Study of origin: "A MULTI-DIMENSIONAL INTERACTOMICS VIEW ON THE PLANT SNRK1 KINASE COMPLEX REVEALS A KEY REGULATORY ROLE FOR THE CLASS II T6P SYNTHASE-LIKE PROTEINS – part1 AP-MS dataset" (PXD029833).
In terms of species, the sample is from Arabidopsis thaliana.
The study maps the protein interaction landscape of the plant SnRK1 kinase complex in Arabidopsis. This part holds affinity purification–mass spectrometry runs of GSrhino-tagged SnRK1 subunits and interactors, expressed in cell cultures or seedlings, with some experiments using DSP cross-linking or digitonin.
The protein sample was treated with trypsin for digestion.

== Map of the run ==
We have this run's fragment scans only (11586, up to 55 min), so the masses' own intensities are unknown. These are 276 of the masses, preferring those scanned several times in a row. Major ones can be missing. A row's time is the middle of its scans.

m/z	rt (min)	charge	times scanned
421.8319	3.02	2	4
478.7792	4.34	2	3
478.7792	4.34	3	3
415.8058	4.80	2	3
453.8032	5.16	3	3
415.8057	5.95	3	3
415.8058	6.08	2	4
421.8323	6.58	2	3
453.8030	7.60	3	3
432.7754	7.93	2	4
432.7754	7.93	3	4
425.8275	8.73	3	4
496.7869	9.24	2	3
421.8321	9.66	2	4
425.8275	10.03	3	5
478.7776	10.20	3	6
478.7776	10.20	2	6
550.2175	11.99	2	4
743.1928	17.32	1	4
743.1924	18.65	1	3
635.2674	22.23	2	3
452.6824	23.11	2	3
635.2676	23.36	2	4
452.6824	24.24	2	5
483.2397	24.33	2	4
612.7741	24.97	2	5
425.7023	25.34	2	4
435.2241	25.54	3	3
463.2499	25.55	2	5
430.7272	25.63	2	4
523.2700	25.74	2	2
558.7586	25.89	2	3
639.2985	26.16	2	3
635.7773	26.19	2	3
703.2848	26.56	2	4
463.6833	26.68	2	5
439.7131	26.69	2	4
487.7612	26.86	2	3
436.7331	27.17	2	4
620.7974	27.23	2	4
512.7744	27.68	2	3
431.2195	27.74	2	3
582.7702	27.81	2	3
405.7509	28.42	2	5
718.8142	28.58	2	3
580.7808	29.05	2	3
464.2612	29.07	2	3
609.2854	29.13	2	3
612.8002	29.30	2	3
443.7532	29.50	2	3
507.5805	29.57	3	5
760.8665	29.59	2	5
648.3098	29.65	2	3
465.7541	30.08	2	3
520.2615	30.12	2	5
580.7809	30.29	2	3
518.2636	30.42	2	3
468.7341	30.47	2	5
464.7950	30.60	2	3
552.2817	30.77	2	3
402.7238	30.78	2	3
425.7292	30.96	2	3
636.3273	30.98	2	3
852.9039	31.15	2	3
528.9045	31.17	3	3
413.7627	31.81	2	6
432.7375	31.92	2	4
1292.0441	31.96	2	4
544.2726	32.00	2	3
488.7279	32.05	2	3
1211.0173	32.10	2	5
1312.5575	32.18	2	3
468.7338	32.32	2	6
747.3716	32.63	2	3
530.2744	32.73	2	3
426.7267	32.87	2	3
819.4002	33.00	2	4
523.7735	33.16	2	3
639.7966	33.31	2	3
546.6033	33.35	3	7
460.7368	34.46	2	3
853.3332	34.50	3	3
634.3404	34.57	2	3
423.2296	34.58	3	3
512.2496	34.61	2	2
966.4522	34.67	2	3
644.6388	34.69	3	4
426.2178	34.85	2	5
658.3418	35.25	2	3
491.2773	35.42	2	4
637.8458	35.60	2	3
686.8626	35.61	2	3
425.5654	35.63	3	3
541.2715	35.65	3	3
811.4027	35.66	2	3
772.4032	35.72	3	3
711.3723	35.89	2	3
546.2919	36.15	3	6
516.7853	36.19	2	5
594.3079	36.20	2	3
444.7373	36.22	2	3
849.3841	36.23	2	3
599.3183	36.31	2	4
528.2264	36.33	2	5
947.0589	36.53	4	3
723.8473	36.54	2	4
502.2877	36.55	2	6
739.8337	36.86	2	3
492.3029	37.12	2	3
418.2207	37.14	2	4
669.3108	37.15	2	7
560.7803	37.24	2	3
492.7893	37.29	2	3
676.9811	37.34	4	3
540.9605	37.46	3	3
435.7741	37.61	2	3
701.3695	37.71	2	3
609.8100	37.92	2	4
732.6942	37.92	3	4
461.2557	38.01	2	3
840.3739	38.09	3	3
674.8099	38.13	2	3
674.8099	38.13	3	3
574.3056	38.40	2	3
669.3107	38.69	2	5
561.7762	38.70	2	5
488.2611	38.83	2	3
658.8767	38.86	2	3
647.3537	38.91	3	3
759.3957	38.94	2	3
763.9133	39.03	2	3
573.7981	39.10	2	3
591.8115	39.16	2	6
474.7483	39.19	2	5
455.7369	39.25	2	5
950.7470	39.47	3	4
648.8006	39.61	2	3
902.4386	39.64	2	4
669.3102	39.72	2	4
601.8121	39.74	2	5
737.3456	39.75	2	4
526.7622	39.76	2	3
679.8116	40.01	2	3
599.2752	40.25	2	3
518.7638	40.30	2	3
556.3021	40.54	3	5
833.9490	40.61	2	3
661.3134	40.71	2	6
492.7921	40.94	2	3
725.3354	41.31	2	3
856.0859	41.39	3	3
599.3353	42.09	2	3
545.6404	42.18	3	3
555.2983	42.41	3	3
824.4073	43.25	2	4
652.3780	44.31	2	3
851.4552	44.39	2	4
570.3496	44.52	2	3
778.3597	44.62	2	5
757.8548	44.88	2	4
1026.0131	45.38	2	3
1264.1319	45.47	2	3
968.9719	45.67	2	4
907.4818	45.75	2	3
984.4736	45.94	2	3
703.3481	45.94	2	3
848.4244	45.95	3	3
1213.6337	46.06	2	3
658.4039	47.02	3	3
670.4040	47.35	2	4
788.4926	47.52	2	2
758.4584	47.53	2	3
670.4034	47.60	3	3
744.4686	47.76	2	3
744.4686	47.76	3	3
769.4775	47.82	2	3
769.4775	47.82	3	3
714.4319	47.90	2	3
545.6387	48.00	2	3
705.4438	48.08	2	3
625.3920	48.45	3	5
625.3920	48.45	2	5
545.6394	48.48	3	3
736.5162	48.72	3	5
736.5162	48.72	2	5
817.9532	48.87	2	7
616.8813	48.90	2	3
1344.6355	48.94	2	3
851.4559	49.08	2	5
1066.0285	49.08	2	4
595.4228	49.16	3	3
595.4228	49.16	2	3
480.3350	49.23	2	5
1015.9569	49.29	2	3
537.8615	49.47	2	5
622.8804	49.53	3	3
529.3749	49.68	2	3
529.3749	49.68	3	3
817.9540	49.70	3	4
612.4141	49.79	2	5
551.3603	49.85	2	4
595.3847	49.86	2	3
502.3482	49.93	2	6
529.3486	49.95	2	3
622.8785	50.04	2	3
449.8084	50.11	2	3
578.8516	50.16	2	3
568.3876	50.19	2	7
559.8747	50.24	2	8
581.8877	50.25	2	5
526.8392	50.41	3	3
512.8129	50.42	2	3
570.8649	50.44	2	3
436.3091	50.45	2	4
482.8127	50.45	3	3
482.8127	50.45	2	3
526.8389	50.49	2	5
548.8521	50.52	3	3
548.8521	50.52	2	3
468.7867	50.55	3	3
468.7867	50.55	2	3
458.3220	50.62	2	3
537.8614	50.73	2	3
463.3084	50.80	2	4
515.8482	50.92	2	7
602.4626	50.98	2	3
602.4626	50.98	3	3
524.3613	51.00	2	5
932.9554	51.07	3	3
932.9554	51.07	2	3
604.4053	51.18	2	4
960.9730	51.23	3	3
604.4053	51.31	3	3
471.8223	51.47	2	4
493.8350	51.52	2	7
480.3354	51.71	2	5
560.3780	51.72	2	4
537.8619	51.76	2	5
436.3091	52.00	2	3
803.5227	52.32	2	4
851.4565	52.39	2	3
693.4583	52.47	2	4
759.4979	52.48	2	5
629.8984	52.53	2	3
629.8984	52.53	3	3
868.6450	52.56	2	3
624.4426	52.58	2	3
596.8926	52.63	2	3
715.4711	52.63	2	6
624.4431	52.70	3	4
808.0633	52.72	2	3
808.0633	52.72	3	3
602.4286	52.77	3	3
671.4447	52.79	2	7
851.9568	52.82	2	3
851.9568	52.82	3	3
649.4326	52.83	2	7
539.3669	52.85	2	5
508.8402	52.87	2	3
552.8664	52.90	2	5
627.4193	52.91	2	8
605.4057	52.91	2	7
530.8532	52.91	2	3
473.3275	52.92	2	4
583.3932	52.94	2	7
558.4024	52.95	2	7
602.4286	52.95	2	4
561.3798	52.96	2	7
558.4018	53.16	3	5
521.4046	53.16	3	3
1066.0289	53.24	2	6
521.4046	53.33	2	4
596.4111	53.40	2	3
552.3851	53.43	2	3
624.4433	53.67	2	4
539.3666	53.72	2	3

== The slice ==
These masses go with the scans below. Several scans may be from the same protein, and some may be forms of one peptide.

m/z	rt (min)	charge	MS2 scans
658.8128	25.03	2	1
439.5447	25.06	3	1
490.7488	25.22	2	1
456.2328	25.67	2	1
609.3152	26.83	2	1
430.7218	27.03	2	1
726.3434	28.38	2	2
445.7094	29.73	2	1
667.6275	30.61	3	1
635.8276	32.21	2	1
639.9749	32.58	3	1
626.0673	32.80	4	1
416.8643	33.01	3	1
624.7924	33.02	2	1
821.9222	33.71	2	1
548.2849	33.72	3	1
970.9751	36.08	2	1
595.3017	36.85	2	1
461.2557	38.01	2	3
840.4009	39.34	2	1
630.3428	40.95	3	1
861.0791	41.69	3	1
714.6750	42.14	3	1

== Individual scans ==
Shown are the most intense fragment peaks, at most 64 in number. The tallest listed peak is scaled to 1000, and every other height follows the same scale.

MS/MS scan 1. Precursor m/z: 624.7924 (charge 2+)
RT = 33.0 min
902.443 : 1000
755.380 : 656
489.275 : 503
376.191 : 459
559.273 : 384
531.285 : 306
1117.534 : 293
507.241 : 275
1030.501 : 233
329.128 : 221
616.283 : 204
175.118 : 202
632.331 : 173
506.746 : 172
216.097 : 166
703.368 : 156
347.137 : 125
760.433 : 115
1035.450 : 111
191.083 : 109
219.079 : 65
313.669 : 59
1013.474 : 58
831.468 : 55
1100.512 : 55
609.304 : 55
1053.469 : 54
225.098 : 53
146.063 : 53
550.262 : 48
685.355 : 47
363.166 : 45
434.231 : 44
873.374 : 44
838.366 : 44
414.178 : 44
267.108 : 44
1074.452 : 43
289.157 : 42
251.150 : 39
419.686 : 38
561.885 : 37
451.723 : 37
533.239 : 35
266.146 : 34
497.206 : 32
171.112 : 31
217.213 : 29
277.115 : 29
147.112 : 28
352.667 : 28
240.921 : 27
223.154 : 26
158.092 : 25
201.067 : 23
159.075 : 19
First choice: MSQFEHLSNR (0.99)
Assignments: 902.443 = y7+; 755.380 = y6+; 489.275 = y4+; 376.191 = y3+; 559.273 = y9++; 1117.534 = y9+; 507.241 = y8-NH3++; 1030.501 = y8+; 329.128 = b3-H2O+; 616.283 = precursor-NH3++; 175.118 = y1+; 506.746 = y8-H2O++; 216.097 = int(SQ); 347.137 = b3+; 191.083 = a2+; 219.079 = b2+; 313.669 = y5++; 1013.474 = y8-NH3+; 1100.512 = y9-NH3+; 609.304 = y5-NH3+; 550.262 = y9-H2O++; 363.166 = int(SQF); 873.374 = b7+; 414.178 = int(FEH); 267.108 = int(EH); 1074.452 = b9+; 289.157 = y2+; 251.150 = int(HL); 451.723 = y7++; 277.115 = int(FE); 223.154 = int(HL-CO); 158.092 = y1-NH3+; 201.067 = b2-H2O+

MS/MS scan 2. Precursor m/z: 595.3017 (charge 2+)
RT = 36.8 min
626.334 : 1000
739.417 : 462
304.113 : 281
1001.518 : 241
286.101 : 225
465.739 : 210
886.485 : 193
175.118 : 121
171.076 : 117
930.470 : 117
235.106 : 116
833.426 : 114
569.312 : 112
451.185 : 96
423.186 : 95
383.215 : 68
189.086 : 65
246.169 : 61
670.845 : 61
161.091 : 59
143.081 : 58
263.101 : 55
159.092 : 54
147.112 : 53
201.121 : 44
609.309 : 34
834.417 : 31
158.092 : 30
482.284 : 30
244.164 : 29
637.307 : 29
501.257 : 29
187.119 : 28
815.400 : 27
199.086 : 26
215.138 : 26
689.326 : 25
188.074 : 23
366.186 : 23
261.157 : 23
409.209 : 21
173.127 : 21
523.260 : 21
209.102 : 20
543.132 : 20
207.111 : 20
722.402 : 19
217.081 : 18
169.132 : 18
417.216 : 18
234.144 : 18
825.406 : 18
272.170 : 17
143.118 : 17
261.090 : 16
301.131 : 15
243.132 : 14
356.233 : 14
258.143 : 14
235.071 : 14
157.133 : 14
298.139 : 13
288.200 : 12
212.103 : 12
First choice: STDFLGSVHAR (0.99)
Assignments: 626.334 = y6+; 739.417 = y7+; 304.113 = b3+; 1001.518 = y9+; 286.101 = b3-H2O+; 886.485 = y8+; 175.118 = y1+; 171.076 = b2-H2O+; 235.106 = int(DF-CO); 569.312 = y5+; 451.185 = b4+; 423.186 = a4+; 383.215 = y3+; 189.086 = b2+; 161.091 = a2+; 263.101 = int(DF); 609.309 = y6-NH3+; 158.092 = y1-NH3+; 482.284 = y4+; 501.257 = y9++; 366.186 = y3-NH3+; 261.157 = int(FL); 209.102 = int(HA); 217.081 = int(TD); 258.143 = int(LGS)

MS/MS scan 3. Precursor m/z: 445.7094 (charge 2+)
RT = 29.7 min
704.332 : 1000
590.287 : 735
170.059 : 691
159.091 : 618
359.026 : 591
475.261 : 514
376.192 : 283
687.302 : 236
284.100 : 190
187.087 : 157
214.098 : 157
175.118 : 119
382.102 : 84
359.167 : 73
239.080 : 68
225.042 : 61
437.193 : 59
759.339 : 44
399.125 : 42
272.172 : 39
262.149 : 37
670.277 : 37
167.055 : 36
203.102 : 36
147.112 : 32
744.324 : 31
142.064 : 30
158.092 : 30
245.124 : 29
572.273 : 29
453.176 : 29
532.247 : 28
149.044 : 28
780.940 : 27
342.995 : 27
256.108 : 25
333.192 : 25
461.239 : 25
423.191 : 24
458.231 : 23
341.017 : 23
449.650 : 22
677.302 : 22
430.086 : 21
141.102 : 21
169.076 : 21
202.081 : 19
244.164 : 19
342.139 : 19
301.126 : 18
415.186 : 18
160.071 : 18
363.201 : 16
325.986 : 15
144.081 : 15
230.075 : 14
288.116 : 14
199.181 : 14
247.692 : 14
First choice: WNDVNSR (0.99)
Assignments: 704.332 = y6+; 590.287 = y5+; 159.091 = Imm-W; 475.261 = y4+; 376.192 = y3+; 687.302 = y6-NH3+; 284.100 = b2-NH3+; 175.118 = y1+; 359.167 = y3-NH3+; 437.193 = precursor-NH3++; 399.125 = b3-NH3+; 262.149 = y2+; 158.092 = y1-NH3+; 245.124 = y2-NH3+; 572.273 = y5-H2O+; 458.231 = y4-NH3+; 202.081 = int(NS); 301.126 = b2+; 230.075 = int(ND)

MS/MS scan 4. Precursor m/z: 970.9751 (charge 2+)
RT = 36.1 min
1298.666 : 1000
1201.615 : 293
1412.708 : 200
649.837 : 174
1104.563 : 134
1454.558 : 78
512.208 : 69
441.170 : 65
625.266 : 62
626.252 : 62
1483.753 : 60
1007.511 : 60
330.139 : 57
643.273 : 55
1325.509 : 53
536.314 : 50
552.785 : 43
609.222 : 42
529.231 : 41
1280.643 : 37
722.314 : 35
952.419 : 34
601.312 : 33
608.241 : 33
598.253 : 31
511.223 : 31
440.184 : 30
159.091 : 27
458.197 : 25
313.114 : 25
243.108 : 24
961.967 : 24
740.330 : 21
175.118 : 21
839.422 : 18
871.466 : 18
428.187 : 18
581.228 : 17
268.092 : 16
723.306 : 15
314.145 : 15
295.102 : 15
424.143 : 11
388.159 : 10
First choice: QSNQANPPPPATSDYVVR (0.99)
Assignments: 1298.666 = y12+; 1201.615 = y11+; 1412.708 = y13+; 649.837 = y12++; 1104.563 = y10+; 512.208 = b5-NH3+; 441.170 = b4-NH3+; 625.266 = b6-H2O+; 626.252 = b6-NH3+; 1483.753 = y14+; 1007.511 = y9+; 330.139 = b3+; 643.273 = b6+; 536.314 = y4+; 552.785 = y10++; 529.231 = b5+; 722.314 = b7-H2O+; 601.312 = y11++; 511.223 = b5-H2O+; 440.184 = b4-H2O+; 458.197 = b4+; 313.114 = b3-NH3+; 243.108 = int(NQ); 961.967 = precursor-H2O++; 740.330 = b7+; 175.118 = y1+; 839.422 = y7+; 428.187 = int(NQAN); 723.306 = b7-NH3+; 314.145 = int(NQA)

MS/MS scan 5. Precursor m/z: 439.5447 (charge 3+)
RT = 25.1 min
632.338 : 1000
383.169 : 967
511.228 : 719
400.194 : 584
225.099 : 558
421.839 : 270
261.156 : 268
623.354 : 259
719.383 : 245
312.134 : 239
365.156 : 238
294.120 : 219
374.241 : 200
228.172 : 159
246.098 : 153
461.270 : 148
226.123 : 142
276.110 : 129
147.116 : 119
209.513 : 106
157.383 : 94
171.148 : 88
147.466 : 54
First choice: HSSAQSSGSNINK (0.99)
Assignments: 632.338 = y6+; 383.169 = b4+; 511.228 = b5+; 225.099 = b2+; 261.156 = y2+; 312.134 = b3+; 365.156 = b4-H2O+; 294.120 = b3-H2O+; 374.241 = y3+

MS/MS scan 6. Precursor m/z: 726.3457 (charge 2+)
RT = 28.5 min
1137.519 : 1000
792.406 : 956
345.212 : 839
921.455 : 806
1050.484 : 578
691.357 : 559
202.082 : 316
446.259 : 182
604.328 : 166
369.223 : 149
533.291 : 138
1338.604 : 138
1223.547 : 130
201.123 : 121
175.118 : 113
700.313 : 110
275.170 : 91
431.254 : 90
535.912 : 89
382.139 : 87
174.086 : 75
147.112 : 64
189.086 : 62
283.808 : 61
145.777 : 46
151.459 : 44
First choice: LSNSEETSASTPTK (0.99)
Assignments: 1137.519 = y11+; 792.406 = y8+; 345.212 = y3+; 921.455 = y9+; 1050.484 = y10+; 691.357 = y7+; 202.082 = int(SN); 446.259 = y4+; 604.328 = y6+; 533.291 = y5+; 1338.604 = y13+; 201.123 = b2+; 174.086 = int(SN-CO); 147.112 = y1+; 189.086 = int(TS)

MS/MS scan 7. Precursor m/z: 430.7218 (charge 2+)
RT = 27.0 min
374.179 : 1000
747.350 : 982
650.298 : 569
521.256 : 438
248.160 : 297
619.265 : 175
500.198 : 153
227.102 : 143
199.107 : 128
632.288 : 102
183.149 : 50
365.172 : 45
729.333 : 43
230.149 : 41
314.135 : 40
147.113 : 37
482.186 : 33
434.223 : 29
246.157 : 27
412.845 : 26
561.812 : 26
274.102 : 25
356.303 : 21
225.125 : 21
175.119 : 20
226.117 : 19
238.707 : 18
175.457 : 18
First choice: IPESGETK (0.99)
Assignments: 374.179 = y7++; 747.350 = y7+; 650.298 = y6+; 521.256 = y5+; 248.160 = y2+; 500.198 = int(PESGE); 227.102 = int(PE); 199.107 = int(PE-CO); 632.288 = y6-H2O+; 183.149 = a2+; 365.172 = y7-H2O++; 729.333 = y7-H2O+; 230.149 = y2-H2O+; 314.135 = int(PES); 147.113 = y1+; 434.223 = y4+; 274.102 = int(ESG)

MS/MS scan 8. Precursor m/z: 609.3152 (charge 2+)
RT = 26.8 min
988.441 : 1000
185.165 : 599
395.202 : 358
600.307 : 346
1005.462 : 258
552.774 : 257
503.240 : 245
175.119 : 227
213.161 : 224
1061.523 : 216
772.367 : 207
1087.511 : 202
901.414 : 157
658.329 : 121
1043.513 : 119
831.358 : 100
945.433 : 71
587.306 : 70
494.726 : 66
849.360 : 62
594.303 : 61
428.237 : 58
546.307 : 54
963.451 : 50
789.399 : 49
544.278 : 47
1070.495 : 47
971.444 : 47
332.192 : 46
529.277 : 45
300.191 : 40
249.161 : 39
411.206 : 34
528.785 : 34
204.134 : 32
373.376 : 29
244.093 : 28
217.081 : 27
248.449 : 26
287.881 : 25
First choice: IVSENETNRR (0.99)
Assignments: 988.441 = y8-NH3+; 185.165 = a2+; 395.202 = y6++; 600.307 = precursor-H2O++; 1005.462 = y8+; 552.774 = y9++; 503.240 = y8++; 175.119 = y1+; 213.161 = b2+; 772.367 = y6-NH3+; 1087.511 = y9-NH3+; 901.414 = y7-NH3+; 658.329 = y5-NH3+; 1043.513 = b9+; 494.726 = y8-NH3++; 428.237 = y3-NH3+; 546.307 = y4+; 789.399 = y6+; 529.277 = y4-NH3+; 300.191 = b3+; 244.093 = int(EN); 217.081 = int(SE)

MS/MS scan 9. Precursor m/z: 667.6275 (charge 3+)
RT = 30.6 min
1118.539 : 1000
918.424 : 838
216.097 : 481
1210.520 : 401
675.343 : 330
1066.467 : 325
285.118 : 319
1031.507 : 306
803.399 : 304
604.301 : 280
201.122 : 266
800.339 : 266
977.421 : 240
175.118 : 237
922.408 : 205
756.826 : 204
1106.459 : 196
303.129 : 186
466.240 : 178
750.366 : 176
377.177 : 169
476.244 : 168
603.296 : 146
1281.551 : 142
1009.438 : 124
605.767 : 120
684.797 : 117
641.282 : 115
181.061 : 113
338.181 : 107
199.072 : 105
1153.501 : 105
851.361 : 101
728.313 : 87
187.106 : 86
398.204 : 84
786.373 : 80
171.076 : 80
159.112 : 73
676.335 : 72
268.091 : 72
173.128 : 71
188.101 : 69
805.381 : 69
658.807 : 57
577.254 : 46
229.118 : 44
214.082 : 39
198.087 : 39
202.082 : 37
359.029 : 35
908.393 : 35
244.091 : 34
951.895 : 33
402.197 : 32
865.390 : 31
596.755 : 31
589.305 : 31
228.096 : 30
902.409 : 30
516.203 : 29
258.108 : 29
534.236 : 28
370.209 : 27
First choice: VSNTSGSSAGSGSGDFHQYR (0.99)
Assignments: 216.097 = int(SAG); 1210.520 = y11+; 1066.467 = y9+; 285.118 = int(SNT-H2O); 800.339 = y16++; 175.118 = y1+; 922.408 = y7+; 756.826 = y15++; 303.129 = int(SNT); 466.240 = y3+; 750.366 = y5+; 603.296 = y4+; 1281.551 = y12+; 1009.438 = y8+; 605.767 = y11++; 684.797 = y13++; 641.282 = y12++; 338.181 = y2+; 1153.501 = y10+; 728.313 = y14++; 187.106 = b2+; 159.112 = a2+; 577.254 = y10++; 198.087 = int(SAG-H2O); 202.082 = int(GSG); 402.197 = b4+; 865.390 = y6+; 596.755 = y11-H2O++

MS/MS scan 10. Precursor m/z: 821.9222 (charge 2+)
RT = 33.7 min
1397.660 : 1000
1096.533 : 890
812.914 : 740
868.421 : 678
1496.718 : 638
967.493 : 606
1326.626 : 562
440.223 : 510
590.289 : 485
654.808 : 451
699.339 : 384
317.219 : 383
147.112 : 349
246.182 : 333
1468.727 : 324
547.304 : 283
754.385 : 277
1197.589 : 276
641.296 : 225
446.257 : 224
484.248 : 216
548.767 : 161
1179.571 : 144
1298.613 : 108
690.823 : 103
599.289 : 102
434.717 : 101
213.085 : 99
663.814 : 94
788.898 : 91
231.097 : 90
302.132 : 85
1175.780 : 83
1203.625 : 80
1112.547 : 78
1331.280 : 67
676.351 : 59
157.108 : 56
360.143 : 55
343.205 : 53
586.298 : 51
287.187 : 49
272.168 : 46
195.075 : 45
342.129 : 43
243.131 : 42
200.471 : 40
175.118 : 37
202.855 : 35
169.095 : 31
First choice: RPADNSINVETEAVK (0.99)
Assignments: 1397.660 = b13+; 1096.533 = b10+; 812.914 = precursor-H2O++; 868.421 = b8+; 1496.718 = b14+; 967.493 = b9+; 1326.626 = b12+; 440.223 = b4+; 590.289 = b11-H2O++; 654.808 = b12-H2O++; 699.339 = b13++; 317.219 = y3+; 147.112 = y1+; 246.182 = y2+; 1468.727 = y14-H2O+; 547.304 = y5+; 754.385 = b7+; 1197.589 = b11+; 641.296 = b6+; 446.257 = y4+; 484.248 = b9++; 548.767 = b10++; 1179.571 = b11-H2O+; 690.823 = b13-NH3++; 599.289 = b11++; 434.717 = b8++; 213.085 = int(ET-H2O); 663.814 = b12++; 231.097 = int(ET); 302.132 = int(TEA); 1203.625 = y11+; 676.351 = y6+; 169.095 = int(PA)

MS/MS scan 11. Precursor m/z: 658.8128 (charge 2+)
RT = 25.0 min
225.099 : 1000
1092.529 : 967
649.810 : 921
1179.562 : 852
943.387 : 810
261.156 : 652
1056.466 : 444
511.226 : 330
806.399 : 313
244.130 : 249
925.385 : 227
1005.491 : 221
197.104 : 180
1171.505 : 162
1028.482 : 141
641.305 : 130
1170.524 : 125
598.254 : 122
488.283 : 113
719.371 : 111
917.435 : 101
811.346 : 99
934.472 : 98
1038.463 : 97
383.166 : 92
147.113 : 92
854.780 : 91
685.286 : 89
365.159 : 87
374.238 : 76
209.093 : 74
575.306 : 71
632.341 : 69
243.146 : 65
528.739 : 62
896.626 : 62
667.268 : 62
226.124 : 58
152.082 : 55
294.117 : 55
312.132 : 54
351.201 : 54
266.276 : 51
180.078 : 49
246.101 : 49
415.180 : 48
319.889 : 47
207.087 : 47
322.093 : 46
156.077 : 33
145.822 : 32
The same neutral mass as scan 5, in a different charge state and at about the same time. Recurring here: that scan's b2+, b3+, b4+, b5+, y2+, y3+ and y6+.
First choice: HSSAQSSGSNINK (0.99)
Assignments: 225.099 = b2+; 1092.529 = y11+; 649.810 = precursor-H2O++; 1179.562 = y12+; 943.387 = b10+; 261.156 = y2+; 1056.466 = b11+; 511.226 = b5+; 806.399 = y8+; 244.130 = y2-NH3+; 925.385 = b10-H2O+; 1005.491 = y10+; 197.104 = a2+; 1028.482 = a11+; 1170.524 = b12+; 598.254 = b6+; 488.283 = y4+; 719.371 = y7+; 917.435 = y9-NH3+; 811.346 = b9-H2O+; 934.472 = y9+; 1038.463 = b11-H2O+; 383.166 = b4+; 147.113 = y1+; 685.286 = b7+; 365.159 = b4-H2O+; 374.238 = y3+; 575.306 = y5+; 632.341 = y6+; 243.146 = y2-H2O+; 528.739 = b11++; 667.268 = b7-H2O+; 294.117 = b3-H2O+; 312.132 = b3+; 415.180 = b9++; 207.087 = b2-H2O+

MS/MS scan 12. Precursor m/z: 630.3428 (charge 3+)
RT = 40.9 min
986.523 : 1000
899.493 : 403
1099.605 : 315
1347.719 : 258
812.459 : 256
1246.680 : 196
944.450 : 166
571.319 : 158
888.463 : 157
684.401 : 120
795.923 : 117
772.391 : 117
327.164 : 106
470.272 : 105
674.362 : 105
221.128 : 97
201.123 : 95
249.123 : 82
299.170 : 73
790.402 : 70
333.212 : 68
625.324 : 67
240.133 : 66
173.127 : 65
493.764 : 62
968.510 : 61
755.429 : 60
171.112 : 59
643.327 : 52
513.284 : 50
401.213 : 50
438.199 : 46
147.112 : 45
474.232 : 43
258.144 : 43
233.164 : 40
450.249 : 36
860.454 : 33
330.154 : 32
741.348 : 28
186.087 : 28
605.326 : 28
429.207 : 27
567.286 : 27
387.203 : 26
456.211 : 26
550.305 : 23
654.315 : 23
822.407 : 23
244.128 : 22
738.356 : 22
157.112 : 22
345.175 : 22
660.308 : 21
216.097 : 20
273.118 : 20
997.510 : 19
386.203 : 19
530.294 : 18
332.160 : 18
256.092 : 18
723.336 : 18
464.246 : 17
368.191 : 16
First choice: IGQSGVTFISSGALTHSVK (0.99)
Assignments: 986.523 = y10+; 899.493 = y9+; 1099.605 = y11+; 1347.719 = y13+; 812.459 = y8+; 1246.680 = y12+; 571.319 = y5+; 888.463 = y18++; 684.401 = y6+; 795.923 = y16++; 772.391 = b8-H2O+; 470.272 = y4+; 674.362 = y13++; 221.128 = int(TF-CO); 201.123 = int(VT); 249.123 = int(TF); 299.170 = b3+; 790.402 = b8+; 333.212 = y3+; 625.324 = b7-H2O+; 240.133 = int(GVT-H2O); 173.127 = int(VT-CO); 493.764 = y10++; 968.510 = y10-H2O+; 755.429 = y7+; 171.112 = b2+; 147.112 = y1+; 258.144 = int(GVT); 450.249 = y9++; 186.087 = int(GQ); 550.305 = y11++; 244.128 = int(SGV); 345.175 = int(SGVT); 216.097 = int(QS); 273.118 = int(GQS); 386.203 = b4+; 368.191 = b4-H2O+

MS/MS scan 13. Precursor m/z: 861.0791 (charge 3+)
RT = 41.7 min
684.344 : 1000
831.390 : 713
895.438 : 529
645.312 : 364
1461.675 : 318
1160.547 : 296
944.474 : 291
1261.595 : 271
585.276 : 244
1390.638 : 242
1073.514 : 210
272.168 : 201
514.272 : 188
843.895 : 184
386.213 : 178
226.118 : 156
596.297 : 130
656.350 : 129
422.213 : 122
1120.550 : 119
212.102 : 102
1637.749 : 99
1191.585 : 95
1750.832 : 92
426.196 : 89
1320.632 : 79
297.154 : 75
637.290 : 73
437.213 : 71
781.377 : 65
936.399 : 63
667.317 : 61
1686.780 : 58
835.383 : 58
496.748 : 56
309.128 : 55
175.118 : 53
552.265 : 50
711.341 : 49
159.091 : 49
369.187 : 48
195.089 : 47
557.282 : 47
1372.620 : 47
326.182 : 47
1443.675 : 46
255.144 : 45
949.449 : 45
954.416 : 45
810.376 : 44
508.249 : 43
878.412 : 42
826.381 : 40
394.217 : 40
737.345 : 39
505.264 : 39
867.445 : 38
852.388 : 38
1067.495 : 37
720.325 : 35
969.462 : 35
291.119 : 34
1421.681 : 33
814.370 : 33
First choice: HGNIYVPNPQAETSEIWMQNPR (0.99)
Assignments: 684.344 = b6+; 831.390 = y6+; 895.438 = b8+; 645.312 = y5+; 1461.675 = y12+; 1160.547 = y9+; 944.474 = y7+; 1261.595 = y10+; 585.276 = b5+; 1390.638 = y11+; 1073.514 = y8+; 272.168 = y2+; 514.272 = y4+; 843.895 = y14++; 386.213 = y3+; 226.118 = int(PQ); 596.297 = b11++; 656.350 = a6+; 422.213 = b4+; 1120.550 = b10+; 212.102 = int(PN); 1637.749 = b15+; 1191.585 = b11+; 1750.832 = b16+; 426.196 = int(PQAE); 1320.632 = b12+; 297.154 = int(PQA); 637.290 = int(PNPQAE); 437.213 = int(PNPQ); 667.317 = b6-NH3+; 1686.780 = y14+; 835.383 = y14-NH3++; 496.748 = b9++; 309.128 = b3+; 175.118 = y1+; 552.265 = b10-NH3++; 711.341 = b13++; 159.091 = Imm-W; 369.187 = y3-NH3+; 195.089 = b2+; 557.282 = a5+; 1372.620 = y11-H2O+; 1443.675 = y12-H2O+; 255.144 = y2-NH3+; 949.449 = y16++; 810.376 = b15-H2O++; 508.249 = int(PNPQA); 878.412 = b8-NH3+; 394.217 = a4+; 867.445 = a8+; 291.119 = b3-H2O+; 1421.681 = b13+; 814.370 = y6-NH3+

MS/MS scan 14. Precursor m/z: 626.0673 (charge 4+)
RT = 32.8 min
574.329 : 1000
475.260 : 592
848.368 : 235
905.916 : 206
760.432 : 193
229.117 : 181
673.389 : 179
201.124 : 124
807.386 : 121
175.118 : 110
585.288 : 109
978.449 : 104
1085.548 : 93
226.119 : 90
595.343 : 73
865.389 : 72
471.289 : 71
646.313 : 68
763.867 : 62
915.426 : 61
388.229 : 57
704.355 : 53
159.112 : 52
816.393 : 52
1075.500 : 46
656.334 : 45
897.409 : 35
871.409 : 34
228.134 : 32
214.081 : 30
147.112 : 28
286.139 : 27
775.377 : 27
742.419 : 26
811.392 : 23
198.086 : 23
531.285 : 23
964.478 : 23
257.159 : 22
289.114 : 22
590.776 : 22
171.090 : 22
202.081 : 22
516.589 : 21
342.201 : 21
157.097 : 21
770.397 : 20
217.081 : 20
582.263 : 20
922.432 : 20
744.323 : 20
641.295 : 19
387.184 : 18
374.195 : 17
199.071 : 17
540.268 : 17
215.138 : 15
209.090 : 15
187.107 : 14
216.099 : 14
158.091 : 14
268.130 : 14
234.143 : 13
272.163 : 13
First choice: VEINKDKEEPQSESQSVVSNVR (0.99)
Assignments: 574.329 = y5+; 475.260 = y4+; 905.916 = b16-H2O++; 760.432 = y7+; 229.117 = b2+; 673.389 = y6+; 201.124 = a2+; 807.386 = b14++; 175.118 = y1+; 1085.548 = b9+; 226.119 = int(PQ); 763.867 = b13++; 388.229 = y3+; 159.112 = int(SV-CO); 871.409 = b15++; 228.134 = int(IN); 742.419 = y7-H2O+; 198.086 = int(QS-H2O); 257.159 = y2-NH3+; 202.081 = int(SN); 342.201 = b3+; 217.081 = int(SE); 387.184 = int(KEE); 199.071 = int(SE-H2O); 187.107 = int(SV); 216.099 = int(QS); 158.091 = y1-NH3+
Probably mixed in: SSGGLSDDEINR [z=2] - 289.114 = b4+; 531.285 = y4+; 646.313 = y5+; 848.368 = y7+; 1075.500 = y10+

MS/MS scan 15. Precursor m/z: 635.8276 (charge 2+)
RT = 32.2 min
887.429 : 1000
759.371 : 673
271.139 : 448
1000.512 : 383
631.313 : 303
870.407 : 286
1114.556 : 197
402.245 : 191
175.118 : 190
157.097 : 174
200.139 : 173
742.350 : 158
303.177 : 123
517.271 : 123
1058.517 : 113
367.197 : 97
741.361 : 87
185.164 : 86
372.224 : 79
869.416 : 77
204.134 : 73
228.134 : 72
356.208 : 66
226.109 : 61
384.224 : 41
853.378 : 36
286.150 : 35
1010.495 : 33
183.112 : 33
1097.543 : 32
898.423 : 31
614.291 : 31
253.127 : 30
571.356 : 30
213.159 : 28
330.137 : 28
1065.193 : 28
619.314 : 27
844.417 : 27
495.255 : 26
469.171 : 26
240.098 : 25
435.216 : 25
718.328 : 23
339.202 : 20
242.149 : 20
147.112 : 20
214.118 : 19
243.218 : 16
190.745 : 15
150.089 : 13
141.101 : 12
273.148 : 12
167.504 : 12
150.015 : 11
First choice: GVNLQQNDVQR (0.99)
Assignments: 887.429 = y7+; 759.371 = y6+; 271.139 = b3+; 1000.512 = y8+; 631.313 = y5+; 870.407 = y7-NH3+; 1114.556 = y9+; 402.245 = y3+; 175.118 = y1+; 157.097 = b2+; 200.139 = int(NL-CO); 742.350 = y6-NH3+; 303.177 = y2+; 517.271 = y4+; 367.197 = b4-NH3+; 741.361 = y6-H2O+; 869.416 = b8+; 228.134 = int(NL); 384.224 = b4+; 286.150 = y2-NH3+; 614.291 = y5-NH3+; 253.127 = b3-H2O+; 495.255 = b5-NH3+; 435.216 = y7-H2O++; 242.149 = int(LQ); 214.118 = int(VN)

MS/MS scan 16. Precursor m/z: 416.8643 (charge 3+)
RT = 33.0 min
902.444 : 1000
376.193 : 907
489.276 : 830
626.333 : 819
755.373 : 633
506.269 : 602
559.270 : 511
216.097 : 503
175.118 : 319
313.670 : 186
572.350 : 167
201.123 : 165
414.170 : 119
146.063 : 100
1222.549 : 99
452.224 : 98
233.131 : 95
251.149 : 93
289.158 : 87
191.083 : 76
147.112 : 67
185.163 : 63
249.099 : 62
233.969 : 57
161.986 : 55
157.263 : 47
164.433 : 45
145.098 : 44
Same neutral mass as scan 1, at another charge and at about the same time. The peaks in common include scan 1's y1+, y2+, y3+, y4+, y5++, y6+, y7+ and y9++.
First choice: MSQFEHLSNR (0.99)
Assignments: 902.444 = y7+; 376.193 = y3+; 489.276 = y4+; 626.333 = y5+; 755.373 = y6+; 559.270 = y9++; 216.097 = int(SQ); 175.118 = y1+; 313.670 = y5++; 201.123 = int(LS); 452.224 = int(HLSN); 251.149 = int(HL); 289.158 = y2+; 191.083 = a2+

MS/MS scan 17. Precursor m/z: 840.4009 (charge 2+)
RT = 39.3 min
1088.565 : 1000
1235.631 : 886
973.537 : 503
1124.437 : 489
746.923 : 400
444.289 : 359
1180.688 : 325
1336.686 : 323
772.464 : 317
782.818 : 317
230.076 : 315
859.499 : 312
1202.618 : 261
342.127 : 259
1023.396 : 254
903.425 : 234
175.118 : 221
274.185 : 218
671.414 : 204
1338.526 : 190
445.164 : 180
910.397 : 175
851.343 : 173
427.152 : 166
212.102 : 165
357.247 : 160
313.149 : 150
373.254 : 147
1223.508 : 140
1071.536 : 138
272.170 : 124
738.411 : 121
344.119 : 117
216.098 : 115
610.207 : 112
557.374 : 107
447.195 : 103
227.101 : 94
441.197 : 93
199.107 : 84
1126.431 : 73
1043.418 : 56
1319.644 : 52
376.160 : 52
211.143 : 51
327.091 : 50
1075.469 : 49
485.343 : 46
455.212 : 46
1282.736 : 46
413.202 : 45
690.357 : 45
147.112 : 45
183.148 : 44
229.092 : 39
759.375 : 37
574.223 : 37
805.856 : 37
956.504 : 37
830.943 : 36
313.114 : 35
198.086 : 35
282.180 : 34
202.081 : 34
First choice: NDNTFDNSTNIAVVR (0.99)
Assignments: 1088.565 = y10+; 1235.631 = y11+; 973.537 = y9+; 444.289 = y4+; 1336.686 = y12+; 772.464 = y7+; 230.076 = b2+; 859.499 = y8+; 175.118 = y1+; 274.185 = y2+; 671.414 = y6+; 445.164 = b4+; 427.152 = b4-H2O+; 373.254 = y3+; 1071.536 = y10-NH3+; 344.119 = b3+; 216.098 = int(NT); 557.374 = y5+; 1319.644 = y12-NH3+; 327.091 = b3-NH3+; 574.223 = b5-H2O+; 956.504 = y9-NH3+; 198.086 = int(NT-H2O); 202.081 = a2+

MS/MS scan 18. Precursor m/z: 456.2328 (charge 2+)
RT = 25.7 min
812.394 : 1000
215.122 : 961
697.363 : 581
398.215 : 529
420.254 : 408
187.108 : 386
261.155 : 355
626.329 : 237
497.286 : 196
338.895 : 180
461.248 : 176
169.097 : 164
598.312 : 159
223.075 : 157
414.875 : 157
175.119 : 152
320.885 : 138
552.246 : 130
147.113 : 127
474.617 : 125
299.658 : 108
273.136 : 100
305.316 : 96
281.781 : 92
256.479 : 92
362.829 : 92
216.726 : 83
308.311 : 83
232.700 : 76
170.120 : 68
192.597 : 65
First choice: VDAEVHNK (0.99)
Assignments: 812.394 = y7+; 697.363 = y6+; 398.215 = y3+; 187.108 = a2+; 261.155 = y2+; 626.329 = y5+; 497.286 = y4+; 147.113 = y1+

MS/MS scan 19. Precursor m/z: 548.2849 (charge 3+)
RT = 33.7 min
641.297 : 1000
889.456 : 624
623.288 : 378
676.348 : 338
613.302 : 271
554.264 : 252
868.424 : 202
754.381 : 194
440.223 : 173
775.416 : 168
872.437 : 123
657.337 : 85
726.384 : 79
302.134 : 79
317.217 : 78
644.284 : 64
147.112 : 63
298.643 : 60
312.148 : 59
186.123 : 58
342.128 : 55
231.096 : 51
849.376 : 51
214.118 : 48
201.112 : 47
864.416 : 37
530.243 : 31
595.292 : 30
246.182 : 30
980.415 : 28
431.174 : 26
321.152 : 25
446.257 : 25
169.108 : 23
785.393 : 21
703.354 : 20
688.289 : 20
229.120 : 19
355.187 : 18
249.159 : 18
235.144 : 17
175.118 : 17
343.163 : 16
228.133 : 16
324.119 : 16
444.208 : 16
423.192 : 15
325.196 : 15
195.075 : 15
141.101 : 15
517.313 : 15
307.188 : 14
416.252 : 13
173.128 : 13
Same neutral mass as scan 10, in a different charge state and at about the same time. Shared peaks include scan 10's b6+, b7+, b8+, y1+, y2+, y3+, y4+ and y6+.
First choice: RPADNSINVETEAVK (0.99)
Assignments: 641.297 = b6+; 889.456 = y8+; 623.288 = b6-H2O+; 676.348 = y6+; 613.302 = a6+; 554.264 = b5+; 868.424 = b8+; 754.381 = b7+; 440.223 = b4+; 775.416 = y7+; 872.437 = y8-NH3+; 726.384 = a7+; 302.134 = int(TEA); 317.217 = y3+; 147.112 = y1+; 312.148 = b6-H2O++; 186.123 = int(NV-CO); 231.096 = int(ET); 214.118 = int(NV); 246.182 = y2+; 431.174 = int(ETEA); 321.152 = b6++; 446.257 = y4+; 228.133 = int(IN); 444.208 = int(NVET); 423.192 = b4-NH3+; 325.196 = b3+; 307.188 = b3-H2O+

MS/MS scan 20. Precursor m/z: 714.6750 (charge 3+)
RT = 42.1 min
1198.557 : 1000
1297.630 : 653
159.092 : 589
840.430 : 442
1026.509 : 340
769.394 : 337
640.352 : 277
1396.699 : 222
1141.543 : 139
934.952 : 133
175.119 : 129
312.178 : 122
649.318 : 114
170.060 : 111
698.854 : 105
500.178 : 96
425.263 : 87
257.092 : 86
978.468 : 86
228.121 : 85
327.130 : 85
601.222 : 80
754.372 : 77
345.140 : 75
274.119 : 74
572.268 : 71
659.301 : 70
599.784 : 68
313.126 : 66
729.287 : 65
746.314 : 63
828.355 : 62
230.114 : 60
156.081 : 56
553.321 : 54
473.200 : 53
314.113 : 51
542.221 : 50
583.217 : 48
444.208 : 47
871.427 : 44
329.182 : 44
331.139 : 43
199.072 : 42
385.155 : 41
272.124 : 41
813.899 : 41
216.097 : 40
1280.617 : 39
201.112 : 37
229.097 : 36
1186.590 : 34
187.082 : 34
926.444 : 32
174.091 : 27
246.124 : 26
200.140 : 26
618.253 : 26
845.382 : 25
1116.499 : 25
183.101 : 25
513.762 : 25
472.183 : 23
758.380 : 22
First choice: WSGADTQVVGDWAESQLHR (0.90)
Assignments: 1198.557 = y10+; 1297.630 = y11+; 159.092 = Imm-W; 840.430 = y7+; 1026.509 = y8+; 769.394 = y6+; 640.352 = y5+; 1396.699 = y12+; 1141.543 = y9+; 934.952 = y17++; 175.119 = y1+; 312.178 = y2+; 649.318 = y11++; 698.854 = y12++; 425.263 = y3+; 978.468 = y18++; 327.130 = int(DTQ-H2O); 754.372 = y13-NH3++; 345.140 = int(DTQ); 274.119 = b2+; 599.784 = y10++; 313.126 = b3-H2O+; 729.287 = b7-NH3+; 746.314 = b7+; 828.355 = b8-NH3+; 230.114 = int(TQ); 553.321 = y4+; 444.208 = int(DTQV); 329.182 = int(TQV); 331.139 = b3+; 272.124 = int(VGD); 216.097 = int(SQ); 1280.617 = y11-NH3+; 926.444 = b9-H2O+; 246.124 = a2+; 618.253 = b6+; 845.382 = b8+; 1116.499 = b11+; 513.762 = y8++

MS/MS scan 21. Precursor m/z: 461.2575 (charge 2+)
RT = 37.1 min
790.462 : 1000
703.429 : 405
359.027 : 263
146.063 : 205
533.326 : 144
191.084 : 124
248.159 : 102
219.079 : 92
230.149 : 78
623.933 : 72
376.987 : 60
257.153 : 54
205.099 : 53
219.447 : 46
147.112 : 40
First choice: MSGIATLTK (0.99)
Assignments: 790.462 = y8+; 703.429 = y7+; 533.326 = y5+; 191.084 = a2+; 248.159 = y2+; 219.079 = b2+; 230.149 = y2-H2O+; 147.112 = y1+

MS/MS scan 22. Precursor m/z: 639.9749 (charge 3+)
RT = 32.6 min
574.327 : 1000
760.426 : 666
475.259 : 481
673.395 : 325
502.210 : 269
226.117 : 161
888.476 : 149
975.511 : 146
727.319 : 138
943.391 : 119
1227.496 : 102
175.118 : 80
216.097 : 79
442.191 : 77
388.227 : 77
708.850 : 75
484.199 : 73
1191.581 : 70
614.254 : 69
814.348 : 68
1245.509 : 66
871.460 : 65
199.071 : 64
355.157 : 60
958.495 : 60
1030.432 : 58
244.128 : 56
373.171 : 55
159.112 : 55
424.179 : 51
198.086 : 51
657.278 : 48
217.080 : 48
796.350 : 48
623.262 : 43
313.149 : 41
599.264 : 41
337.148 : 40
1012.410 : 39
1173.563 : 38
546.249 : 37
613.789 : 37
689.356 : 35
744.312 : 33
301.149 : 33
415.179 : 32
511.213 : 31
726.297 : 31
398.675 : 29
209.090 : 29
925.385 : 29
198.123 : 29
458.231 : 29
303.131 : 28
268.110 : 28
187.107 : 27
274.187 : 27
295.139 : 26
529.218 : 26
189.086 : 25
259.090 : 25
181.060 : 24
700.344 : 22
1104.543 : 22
Compared with scan 14, this peptide measures about 583.34 Da lighter. The peaks in common include that scan's y1+, y3+, y4+, y5+, y6+ and y7+. Moved by the same mass: that scan's b9+ to 502.210 (b4+ here).
First choice: DKEEPQSESQSVVSNVR (0.99)
Assignments: 574.327 = y5+; 760.426 = y7+; 475.259 = y4+; 673.395 = y6+; 502.210 = b4+; 226.117 = b2-H2O+; 888.476 = y8+; 975.511 = y9+; 727.319 = b6+; 943.391 = b8+; 1227.496 = b11-H2O+; 175.118 = y1+; 216.097 = int(QS); 442.191 = int(EPQS); 388.227 = y3+; 708.850 = y13++; 484.199 = b4-H2O+; 1191.581 = y11+; 614.254 = b11-H2O++; 814.348 = b7+; 1245.509 = b11+; 871.460 = y8-NH3+; 199.071 = int(SE-H2O); 355.157 = b3-H2O+; 958.495 = y9-NH3+; 1030.432 = b9+; 244.128 = b2+; 373.171 = b3+; 159.112 = int(SV-CO); 198.086 = int(QS-H2O); 657.278 = int(PQSESQ); 217.080 = int(SE); 796.350 = b7-H2O+; 623.262 = b11++; 313.149 = int(PQS); 599.264 = b5+; 1012.410 = b9-H2O+; 1173.563 = y11-H2O+; 301.149 = int(VSN); 398.675 = b7-H2O++; 925.385 = b8-H2O+; 458.231 = y4-NH3+; 187.107 = int(SV); 274.187 = y2+; 295.139 = int(PQS-H2O); 529.218 = int(PQSES); 189.086 = int(SE-CO); 259.090 = int(EE); 700.344 = y13-NH3++; 1104.543 = y10+

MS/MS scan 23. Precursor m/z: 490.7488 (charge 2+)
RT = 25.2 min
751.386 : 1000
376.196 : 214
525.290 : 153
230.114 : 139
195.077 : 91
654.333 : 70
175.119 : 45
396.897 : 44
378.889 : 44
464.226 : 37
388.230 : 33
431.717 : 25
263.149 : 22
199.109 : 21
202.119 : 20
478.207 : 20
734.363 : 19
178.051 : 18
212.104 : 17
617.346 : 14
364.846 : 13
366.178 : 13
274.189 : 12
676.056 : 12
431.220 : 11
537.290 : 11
First choice: TQPEHNVR (0.99)
Assignments: 751.386 = y6+; 376.196 = y6++; 525.290 = y4+; 230.114 = b2+; 654.333 = y5+; 175.119 = y1+; 388.230 = y3+; 431.717 = y7-NH3++; 263.149 = y4++; 202.119 = a2+; 478.207 = int(PEHN); 734.363 = y6-NH3+; 212.104 = b2-H2O+; 274.189 = y2+; 431.220 = y7-H2O++

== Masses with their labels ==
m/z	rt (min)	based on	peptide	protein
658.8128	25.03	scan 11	HSSAQSSGSNINK	GBF-interacting protein 1 N-terminal domain-containing protein (Q9LVK1)
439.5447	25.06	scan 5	HSSAQSSGSNINK	GBF-interacting protein 1 N-terminal domain-containing protein (Q9LVK1)
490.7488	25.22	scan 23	TQPEHNVR	GBF-interacting protein 1 N-terminal domain-containing protein (Q9LVK1)
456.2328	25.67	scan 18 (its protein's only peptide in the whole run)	VDAEVHNK	RAD50 (rests on one peptide)
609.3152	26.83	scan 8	IVSENETNRR	GYF domain-containing protein (F4I983)
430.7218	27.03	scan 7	IPESGETK	GYF domain-containing protein (F4I983)
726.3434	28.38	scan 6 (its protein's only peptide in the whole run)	LSNSEETSASTPTK	Leucine-rich repeat protein contains similarity to elicitor-inducible receptor EIR (Q9LUQ2) (rests on one peptide)
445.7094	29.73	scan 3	WNDVNSR	GYF domain-containing protein (F4I983)
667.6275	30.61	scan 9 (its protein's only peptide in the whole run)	VSNTSGSSAGSGSGDFHQYR	hypothetical protein (A0A7G2ECG8) (rests on one peptide)
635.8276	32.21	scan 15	GVNLQQNDVQR	At3g51950
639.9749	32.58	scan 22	DKEEPQSESQSVVSNVR	GYF domain-containing protein (F4I983)
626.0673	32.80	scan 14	VEINKDKEEPQSESQSVVSNVR	GYF domain-containing protein (F4I983)
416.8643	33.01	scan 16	MSQFEHLSNR	GYF domain-containing protein (F4I983)
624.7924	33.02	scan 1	MSQFEHLSNR	GYF domain-containing protein (F4I983)
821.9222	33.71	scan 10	RPADNSINVETEAVK	GBF-interacting protein 1 N-terminal domain-containing protein (Q9LVK1)
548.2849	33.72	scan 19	RPADNSINVETEAVK	GBF-interacting protein 1 N-terminal domain-containing protein (Q9LVK1)
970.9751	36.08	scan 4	QSNQANPPPPATSDYVVR	SEC24C
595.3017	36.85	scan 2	STDFLGSVHAR	At3g51950
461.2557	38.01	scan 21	MSGIATLTK	QPT
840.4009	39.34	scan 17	NDNTFDNSTNIAVVR	At2g41040
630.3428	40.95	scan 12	IGQSGVTFISSGALTHSVK	QPT
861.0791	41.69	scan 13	HGNIYVPNPQAETSEIWMQNPR	GBF-interacting protein 1 N-terminal domain-containing protein (Q9LVK1)
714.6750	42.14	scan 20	WSGADTQVVGDWAESQLHR	GYF domain-containing protein (F4I983)

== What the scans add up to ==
- Scans 1, 3, 7, 8, 14, 16, 20 and 22: 7 peptides of GYF domain-containing protein (At1g24300, F4I983). These scans cover residues 82-91, 136-142, 172-193, 358-365, 737-746 and 1122-1140 of its 1495 residues.
- Scans 2 and 15: 2 peptides of Zinc finger CCCH domain-containing protein 46 (At3g51950, Q9SV09). These scans cover residues 120-130 and 215-225 of its 540 residues.
- Scans 5, 10, 11, 13, 19 and 23: 4 peptides of GBF-interacting protein 1 N-terminal domain-containing protein (Q9LVK1). These scans cover residues 99-106, 155-167, 385-399 and 728-749 of its 870 residues.
- Scans 12 and 21: 2 peptides of Nicotinate-nucleotide pyrophosphorylase [carboxylating], chloroplastic (QPT, Q9ZU32). These scans cover residues 148-156 and 307-325 of its 348 residues.